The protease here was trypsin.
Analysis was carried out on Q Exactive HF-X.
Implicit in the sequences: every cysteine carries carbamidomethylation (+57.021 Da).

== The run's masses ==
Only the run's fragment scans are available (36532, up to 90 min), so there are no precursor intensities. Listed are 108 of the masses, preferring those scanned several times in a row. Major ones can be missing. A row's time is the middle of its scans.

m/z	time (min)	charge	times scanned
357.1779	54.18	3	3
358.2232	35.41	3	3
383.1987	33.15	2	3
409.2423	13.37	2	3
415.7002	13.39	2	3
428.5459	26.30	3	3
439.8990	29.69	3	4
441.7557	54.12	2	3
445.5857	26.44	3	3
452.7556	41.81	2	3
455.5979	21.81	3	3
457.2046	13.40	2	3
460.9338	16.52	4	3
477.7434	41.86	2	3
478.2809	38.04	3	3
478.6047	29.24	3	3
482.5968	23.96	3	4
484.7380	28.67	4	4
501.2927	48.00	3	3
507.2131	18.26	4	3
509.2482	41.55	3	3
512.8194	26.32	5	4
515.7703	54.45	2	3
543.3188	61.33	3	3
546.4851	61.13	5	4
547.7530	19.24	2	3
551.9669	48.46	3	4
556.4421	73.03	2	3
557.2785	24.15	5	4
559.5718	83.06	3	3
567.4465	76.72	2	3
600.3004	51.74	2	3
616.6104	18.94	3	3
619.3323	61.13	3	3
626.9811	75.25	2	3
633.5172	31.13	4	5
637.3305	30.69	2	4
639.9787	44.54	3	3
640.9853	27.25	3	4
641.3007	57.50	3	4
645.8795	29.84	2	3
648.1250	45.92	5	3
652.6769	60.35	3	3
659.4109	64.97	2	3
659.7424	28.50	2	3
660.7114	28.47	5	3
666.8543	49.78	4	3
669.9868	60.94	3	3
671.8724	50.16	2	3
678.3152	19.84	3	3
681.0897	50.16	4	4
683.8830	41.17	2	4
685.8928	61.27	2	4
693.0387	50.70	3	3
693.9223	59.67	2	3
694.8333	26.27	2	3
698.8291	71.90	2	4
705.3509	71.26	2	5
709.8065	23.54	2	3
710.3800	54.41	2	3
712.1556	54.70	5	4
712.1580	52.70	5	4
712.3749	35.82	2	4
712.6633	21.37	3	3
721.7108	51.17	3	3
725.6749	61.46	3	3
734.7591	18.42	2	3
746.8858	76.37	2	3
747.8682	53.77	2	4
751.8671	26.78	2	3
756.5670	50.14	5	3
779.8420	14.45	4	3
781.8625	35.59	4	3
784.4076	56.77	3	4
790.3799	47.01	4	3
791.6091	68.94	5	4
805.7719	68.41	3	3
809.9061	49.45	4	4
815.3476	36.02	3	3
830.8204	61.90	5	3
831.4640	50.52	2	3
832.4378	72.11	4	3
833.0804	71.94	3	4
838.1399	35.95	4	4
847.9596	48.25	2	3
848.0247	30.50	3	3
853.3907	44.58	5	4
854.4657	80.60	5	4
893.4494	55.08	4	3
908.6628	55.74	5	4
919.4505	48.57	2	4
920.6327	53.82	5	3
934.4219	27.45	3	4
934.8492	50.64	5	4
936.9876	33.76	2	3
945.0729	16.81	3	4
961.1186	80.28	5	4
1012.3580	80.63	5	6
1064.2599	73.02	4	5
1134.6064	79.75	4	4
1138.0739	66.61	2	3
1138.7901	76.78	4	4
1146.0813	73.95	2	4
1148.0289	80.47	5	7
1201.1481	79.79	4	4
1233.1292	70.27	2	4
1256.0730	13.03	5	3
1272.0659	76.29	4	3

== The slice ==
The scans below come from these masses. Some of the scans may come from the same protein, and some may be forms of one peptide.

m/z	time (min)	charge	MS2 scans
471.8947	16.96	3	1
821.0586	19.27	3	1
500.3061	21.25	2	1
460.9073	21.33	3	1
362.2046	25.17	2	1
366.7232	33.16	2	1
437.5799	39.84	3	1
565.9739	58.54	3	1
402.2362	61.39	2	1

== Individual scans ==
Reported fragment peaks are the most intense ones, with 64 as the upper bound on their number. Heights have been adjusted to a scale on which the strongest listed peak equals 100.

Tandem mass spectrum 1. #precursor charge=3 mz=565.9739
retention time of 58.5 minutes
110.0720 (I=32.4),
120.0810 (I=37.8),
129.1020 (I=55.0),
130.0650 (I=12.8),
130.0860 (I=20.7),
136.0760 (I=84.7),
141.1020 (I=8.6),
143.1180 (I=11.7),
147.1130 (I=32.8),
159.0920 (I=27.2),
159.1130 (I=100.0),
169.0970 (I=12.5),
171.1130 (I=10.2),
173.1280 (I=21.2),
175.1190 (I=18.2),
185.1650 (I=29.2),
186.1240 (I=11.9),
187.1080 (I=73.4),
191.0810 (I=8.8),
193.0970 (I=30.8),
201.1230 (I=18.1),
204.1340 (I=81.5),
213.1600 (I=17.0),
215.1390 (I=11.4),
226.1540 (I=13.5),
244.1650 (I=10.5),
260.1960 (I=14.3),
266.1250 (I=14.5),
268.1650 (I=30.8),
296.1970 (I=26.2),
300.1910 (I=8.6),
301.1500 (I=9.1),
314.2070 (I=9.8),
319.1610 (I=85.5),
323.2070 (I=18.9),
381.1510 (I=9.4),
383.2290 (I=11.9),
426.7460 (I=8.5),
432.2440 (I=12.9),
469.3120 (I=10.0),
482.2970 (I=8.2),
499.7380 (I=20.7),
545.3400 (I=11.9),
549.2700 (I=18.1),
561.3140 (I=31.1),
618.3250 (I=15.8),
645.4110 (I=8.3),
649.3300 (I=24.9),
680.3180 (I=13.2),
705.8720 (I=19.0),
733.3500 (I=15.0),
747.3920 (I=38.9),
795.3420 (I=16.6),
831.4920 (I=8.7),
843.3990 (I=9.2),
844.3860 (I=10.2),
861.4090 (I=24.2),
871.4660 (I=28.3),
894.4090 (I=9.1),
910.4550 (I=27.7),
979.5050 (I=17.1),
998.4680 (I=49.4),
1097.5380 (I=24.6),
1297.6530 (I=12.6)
Fragment matches: 147.1130 -> y1 +K, 1297.6530 -> y12, 649.3300 -> y12++, 705.8720 -> y13++ +I, 187.1080 -> b2 +VS, 129.1020 -> y1-H2O, 130.0860 -> y1-NH3, 169.0970 -> b2-H2O, 268.1650 -> b3-H2O, 482.2970 -> b5-H2O, 159.1130 -> a2, 296.1970 -> VIT-H2O internal, 300.1910 -> SVI internal, 301.1500 -> VSN internal, 314.2070 -> VIT internal, 120.0810 -> immonium F
Leading candidate: VSVITIFGPVSNSTM[+15.9949]K [weak]

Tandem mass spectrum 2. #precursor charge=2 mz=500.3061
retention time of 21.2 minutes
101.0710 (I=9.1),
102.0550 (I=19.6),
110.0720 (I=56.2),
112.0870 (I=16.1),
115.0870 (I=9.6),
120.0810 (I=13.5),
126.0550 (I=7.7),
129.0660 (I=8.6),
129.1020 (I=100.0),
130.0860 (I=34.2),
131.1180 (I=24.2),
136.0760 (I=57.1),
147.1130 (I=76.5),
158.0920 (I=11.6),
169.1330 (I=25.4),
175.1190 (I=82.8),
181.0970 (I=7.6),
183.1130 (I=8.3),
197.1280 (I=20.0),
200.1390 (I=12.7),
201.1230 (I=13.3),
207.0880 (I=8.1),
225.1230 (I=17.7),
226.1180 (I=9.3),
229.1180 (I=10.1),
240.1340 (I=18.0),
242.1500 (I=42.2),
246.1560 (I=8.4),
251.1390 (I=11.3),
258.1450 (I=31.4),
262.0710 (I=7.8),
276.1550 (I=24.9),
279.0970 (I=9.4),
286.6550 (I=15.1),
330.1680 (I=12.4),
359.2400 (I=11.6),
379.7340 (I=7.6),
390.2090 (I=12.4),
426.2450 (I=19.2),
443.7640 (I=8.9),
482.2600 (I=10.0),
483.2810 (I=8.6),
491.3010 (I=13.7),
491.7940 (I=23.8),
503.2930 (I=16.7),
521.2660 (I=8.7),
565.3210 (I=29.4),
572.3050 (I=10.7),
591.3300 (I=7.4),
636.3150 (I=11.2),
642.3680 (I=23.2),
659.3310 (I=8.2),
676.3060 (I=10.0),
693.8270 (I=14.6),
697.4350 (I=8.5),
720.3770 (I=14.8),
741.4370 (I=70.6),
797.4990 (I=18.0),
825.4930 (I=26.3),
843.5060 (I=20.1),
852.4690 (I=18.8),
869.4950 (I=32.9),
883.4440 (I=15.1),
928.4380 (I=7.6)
Fragment matches: 175.1190 -> y1 +R, 390.2090 -> y3 +SQ, 503.2930 -> y4 +I, 697.4350 -> b6, 825.4930 -> b7 +Q, 158.0920 -> y1-NH3, 101.0710 -> a1, 797.4990 -> a7, 491.3010 -> p-H2O++, 491.7940 -> p-NH3++, 112.0870 -> immonium R-NH3
Leading candidate: QRVLISQR [moderate] or RQLTVVGAR [very weak]

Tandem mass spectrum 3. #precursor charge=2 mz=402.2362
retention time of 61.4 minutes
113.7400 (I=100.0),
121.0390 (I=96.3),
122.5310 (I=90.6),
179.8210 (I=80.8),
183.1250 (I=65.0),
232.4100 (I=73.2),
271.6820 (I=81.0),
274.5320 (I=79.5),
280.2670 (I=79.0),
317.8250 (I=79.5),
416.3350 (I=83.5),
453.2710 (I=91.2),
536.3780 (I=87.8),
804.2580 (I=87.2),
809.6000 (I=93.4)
Fragment matches: 453.2710 -> b4
Leading candidate: LIEPFGK [very weak] or ILEPFGK [very weak]

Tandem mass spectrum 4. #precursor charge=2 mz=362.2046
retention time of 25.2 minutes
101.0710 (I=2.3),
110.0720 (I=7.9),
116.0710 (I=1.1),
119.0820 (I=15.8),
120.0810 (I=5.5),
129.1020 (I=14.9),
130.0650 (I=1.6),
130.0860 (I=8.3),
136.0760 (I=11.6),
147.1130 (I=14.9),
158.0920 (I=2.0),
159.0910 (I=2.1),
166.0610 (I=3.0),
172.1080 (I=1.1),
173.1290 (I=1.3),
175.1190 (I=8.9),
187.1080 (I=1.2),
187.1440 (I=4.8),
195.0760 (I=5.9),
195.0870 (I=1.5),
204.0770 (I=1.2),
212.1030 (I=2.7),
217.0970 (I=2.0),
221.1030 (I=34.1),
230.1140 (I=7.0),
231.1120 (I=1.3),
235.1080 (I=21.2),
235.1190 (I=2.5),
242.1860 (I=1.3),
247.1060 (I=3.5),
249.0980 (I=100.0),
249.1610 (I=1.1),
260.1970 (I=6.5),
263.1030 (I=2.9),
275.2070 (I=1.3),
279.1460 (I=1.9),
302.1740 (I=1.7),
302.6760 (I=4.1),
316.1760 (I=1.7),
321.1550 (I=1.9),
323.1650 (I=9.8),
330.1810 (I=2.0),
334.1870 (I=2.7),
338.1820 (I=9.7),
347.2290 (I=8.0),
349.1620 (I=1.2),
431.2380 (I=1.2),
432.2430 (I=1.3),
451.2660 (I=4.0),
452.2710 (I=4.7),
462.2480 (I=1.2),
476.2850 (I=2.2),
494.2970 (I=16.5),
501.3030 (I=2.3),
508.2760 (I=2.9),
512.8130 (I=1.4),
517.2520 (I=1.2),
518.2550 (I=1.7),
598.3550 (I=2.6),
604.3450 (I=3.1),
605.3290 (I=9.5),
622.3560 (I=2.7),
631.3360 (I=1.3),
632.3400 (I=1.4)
Fragment matches: 147.1130 -> y1 +K, 347.2290 -> y3 +IS, 494.2970 -> y4 +F, 230.1140 -> b3 +GAT, 129.1020 -> y1-H2O, 130.0860 -> y1-NH3, 476.2850 -> y4-H2O, 212.1030 -> b3-H2O, 101.0710 -> a2, 120.0810 -> immonium F
Leading candidate: GATFISK [very weak] or GATFSIK [very weak]

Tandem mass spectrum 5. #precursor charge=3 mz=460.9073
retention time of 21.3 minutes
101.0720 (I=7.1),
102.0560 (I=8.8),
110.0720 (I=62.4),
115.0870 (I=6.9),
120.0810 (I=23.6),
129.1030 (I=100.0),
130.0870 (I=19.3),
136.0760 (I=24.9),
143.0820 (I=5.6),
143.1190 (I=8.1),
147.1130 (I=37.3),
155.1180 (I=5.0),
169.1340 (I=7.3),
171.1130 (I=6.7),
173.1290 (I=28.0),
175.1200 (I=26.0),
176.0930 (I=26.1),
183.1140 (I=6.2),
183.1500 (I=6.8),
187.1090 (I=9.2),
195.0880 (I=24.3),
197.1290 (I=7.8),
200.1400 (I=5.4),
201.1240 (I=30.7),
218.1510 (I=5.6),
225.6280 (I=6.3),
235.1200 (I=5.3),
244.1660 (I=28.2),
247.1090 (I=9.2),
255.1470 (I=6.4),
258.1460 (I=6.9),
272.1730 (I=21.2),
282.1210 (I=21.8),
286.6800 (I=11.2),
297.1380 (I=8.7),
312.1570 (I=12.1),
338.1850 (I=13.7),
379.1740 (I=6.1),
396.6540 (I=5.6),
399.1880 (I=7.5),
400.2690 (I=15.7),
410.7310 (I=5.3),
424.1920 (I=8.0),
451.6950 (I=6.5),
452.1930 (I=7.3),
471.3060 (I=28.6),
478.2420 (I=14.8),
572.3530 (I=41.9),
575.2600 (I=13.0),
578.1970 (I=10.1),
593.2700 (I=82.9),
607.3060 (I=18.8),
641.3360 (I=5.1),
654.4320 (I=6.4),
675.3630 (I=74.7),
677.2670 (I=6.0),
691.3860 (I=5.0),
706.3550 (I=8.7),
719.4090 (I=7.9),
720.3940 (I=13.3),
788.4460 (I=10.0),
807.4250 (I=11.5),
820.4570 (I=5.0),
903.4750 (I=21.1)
Fragment matches: 147.1130 -> y1 +K, 675.3630 -> y5, 338.1850 -> y5++, 788.4460 -> y6 +L, 903.4750 -> y7 +D, 478.2420 -> b4, 593.2700 -> b5 +D, 297.1380 -> b5++, 706.3550 -> b6 +L, 129.1030 -> y1-H2O, 130.0870 -> y1-NH3, 575.2600 -> b5-H2O, 102.0560 -> immonium E, 136.0760 -> immonium Y
Leading candidate: ASRYDLGWERK [strong]

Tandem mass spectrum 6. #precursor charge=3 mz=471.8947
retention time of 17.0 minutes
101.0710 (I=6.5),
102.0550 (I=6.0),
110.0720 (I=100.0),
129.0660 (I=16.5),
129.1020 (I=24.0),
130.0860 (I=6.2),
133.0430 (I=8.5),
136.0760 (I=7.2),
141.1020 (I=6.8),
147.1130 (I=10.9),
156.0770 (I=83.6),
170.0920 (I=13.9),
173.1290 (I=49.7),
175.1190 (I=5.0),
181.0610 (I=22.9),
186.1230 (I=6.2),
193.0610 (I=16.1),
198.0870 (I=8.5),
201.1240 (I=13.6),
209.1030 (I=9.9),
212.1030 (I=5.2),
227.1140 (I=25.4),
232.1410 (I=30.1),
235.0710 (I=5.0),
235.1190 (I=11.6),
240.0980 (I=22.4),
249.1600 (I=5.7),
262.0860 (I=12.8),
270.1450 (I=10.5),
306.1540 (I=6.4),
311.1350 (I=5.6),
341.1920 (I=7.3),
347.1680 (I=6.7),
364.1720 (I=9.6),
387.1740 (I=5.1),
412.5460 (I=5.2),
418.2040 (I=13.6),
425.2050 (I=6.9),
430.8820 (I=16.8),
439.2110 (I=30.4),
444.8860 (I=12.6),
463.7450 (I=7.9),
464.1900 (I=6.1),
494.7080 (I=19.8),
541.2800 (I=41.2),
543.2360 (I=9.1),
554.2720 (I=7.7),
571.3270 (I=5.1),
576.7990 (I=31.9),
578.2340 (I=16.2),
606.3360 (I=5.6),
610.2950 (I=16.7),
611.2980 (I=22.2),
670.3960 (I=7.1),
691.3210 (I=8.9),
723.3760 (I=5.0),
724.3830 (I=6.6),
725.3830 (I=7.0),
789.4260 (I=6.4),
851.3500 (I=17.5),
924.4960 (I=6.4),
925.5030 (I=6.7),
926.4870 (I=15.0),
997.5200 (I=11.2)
Fragment matches: 156.0770 -> y1 +H, 227.1140 -> y2 +A, 364.1720 -> y3 +H, 541.2800 -> y9++, 576.7990 -> y10++ +A, 262.0860 -> b2 +NM[+15.9949], 209.1030 -> y2-H2O, 198.0870 -> b2-CH4SO, 110.0720 -> immonium H, 136.0760 -> immonium Y
Leading candidate: NM[+15.9949]ATRPYSIHAH [moderate]
Protein: Ceruloplasmin (CP, P00450), if the peptide is right

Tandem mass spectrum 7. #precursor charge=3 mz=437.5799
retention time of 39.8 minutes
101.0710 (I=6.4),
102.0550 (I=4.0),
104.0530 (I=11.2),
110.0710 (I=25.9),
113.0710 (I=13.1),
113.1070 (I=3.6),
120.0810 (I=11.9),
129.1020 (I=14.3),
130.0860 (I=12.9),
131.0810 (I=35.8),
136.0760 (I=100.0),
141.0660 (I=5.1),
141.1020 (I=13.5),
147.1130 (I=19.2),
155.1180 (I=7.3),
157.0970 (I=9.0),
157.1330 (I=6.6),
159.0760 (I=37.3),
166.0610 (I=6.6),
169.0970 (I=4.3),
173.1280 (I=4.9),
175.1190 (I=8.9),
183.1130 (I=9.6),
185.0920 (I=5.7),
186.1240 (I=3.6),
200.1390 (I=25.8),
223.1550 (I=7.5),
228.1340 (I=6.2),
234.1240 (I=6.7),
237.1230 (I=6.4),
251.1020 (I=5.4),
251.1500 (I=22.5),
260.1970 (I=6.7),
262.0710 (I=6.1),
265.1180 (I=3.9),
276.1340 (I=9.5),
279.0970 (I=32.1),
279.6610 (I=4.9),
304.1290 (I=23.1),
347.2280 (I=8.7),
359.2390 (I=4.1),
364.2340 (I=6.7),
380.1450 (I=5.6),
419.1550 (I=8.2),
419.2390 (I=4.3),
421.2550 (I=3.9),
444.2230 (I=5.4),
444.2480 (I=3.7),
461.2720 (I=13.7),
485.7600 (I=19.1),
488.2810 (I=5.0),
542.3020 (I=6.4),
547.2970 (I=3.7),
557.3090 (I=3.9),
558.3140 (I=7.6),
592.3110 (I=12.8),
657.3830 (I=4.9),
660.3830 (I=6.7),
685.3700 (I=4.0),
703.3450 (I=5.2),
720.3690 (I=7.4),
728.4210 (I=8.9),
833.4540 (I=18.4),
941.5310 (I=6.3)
Fragment matches: 175.1190 -> y1 +R, 359.2390 -> y3 +IA, 488.2810 -> y4 +E, 542.3020 -> y8++, 228.1340 -> b2 +IN, 547.2970 -> b4 +RY, 660.3830 -> b5 +I, 200.1390 -> a2, 102.0550 -> immonium E, 136.0760 -> immonium Y
Leading candidate: INRYIYEIAR [moderate]

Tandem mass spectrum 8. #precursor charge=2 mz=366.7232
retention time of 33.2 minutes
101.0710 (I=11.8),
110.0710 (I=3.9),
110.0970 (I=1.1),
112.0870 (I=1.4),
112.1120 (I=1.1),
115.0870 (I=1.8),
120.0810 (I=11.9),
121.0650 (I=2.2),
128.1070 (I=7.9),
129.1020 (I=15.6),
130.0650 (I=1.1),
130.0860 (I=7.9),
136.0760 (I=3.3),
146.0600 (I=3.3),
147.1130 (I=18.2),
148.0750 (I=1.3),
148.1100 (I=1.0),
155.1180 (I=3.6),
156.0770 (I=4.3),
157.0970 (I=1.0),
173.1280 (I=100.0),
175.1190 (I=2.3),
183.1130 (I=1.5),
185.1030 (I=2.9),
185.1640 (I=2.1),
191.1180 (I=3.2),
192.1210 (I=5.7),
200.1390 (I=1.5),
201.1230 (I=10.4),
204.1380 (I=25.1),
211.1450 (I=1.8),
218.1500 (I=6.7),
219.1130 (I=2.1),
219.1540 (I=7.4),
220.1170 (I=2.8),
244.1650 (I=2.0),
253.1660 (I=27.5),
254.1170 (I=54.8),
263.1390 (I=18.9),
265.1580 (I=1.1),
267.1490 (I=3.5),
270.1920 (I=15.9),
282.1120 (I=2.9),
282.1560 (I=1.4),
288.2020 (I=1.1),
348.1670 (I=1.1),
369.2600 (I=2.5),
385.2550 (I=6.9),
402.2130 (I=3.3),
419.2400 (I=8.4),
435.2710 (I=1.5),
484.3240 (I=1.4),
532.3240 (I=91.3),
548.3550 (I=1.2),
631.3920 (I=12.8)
Fragment matches: 147.1130 -> y1 +K, 218.1500 -> y2 +A, 532.3240 -> y5 +RGT, 631.3920 -> y6 +V, 201.1230 -> b2 +TV, 129.1020 -> y1-H2O, 130.0860 -> y1-NH3, 200.1390 -> y2-H2O, 183.1130 -> b2-H2O, 173.1280 -> a2, 112.0870 -> immonium R-NH3
Leading candidate: TVRGTAK [weak]

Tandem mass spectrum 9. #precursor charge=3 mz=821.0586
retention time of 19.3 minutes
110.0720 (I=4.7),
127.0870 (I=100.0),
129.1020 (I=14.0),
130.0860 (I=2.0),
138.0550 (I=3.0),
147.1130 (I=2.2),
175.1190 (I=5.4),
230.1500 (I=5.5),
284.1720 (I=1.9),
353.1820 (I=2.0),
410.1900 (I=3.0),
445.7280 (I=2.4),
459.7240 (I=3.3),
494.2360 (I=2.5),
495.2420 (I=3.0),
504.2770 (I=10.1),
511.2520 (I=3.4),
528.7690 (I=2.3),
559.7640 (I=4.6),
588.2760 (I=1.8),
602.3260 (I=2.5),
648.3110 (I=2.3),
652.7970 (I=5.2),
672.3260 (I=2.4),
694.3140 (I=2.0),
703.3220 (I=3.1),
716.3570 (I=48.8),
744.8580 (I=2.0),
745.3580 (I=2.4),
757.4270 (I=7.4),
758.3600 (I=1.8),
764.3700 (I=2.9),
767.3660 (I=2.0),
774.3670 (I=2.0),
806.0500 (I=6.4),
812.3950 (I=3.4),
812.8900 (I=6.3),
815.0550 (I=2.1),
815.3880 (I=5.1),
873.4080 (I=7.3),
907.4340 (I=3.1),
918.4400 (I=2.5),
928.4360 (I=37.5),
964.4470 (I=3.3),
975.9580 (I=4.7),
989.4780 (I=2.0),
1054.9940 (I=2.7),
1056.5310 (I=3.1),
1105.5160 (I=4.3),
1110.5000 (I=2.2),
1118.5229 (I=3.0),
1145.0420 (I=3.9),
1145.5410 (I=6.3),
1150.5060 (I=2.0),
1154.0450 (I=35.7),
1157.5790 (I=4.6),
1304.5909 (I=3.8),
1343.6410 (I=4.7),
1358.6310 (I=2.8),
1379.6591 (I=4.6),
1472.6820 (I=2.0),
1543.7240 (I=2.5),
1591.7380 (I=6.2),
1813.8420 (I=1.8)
Fragment matches: 147.1130 -> y1 +K, 989.4780 -> y8, 495.2420 -> y8++, 1118.5229 -> y9 +E, 559.7640 -> y9++, 588.2760 -> y10++ +G, 1304.5909 -> y11 +E, 652.7970 -> y11++, 744.8580 -> y13++ +LA, 672.3260 -> b12++, 129.1020 -> y1-H2O, 130.0860 -> y1-NH3, 964.4470 -> b17-NH3++, 815.0550 -> p-H2O+++, 815.3880 -> p-NH3+++, 745.3580 -> y13++ M+1
Leading candidate: YQAEIPDRLAEGESDNRNQQK [strong]

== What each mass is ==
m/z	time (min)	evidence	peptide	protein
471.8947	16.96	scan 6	NM[+15.9949]ATRPYSIHAH (uncertain)	CP, if the peptide is right
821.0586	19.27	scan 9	YQAEIPDRLAEGESDNRNQQK	-
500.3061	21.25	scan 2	QRVLISQR (uncertain)	-
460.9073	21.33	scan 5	ASRYDLGWERK	-
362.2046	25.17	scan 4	GATFISK (only a guess)	-
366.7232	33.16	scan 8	TVRGTAK (only a guess)	-
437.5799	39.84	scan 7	INRYIYEIAR (uncertain)	-
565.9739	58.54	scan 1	VSVITIFGPVSNSTM[+15.9949]K (uncertain)	-
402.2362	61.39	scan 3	LIEPFGK (only a guess)	-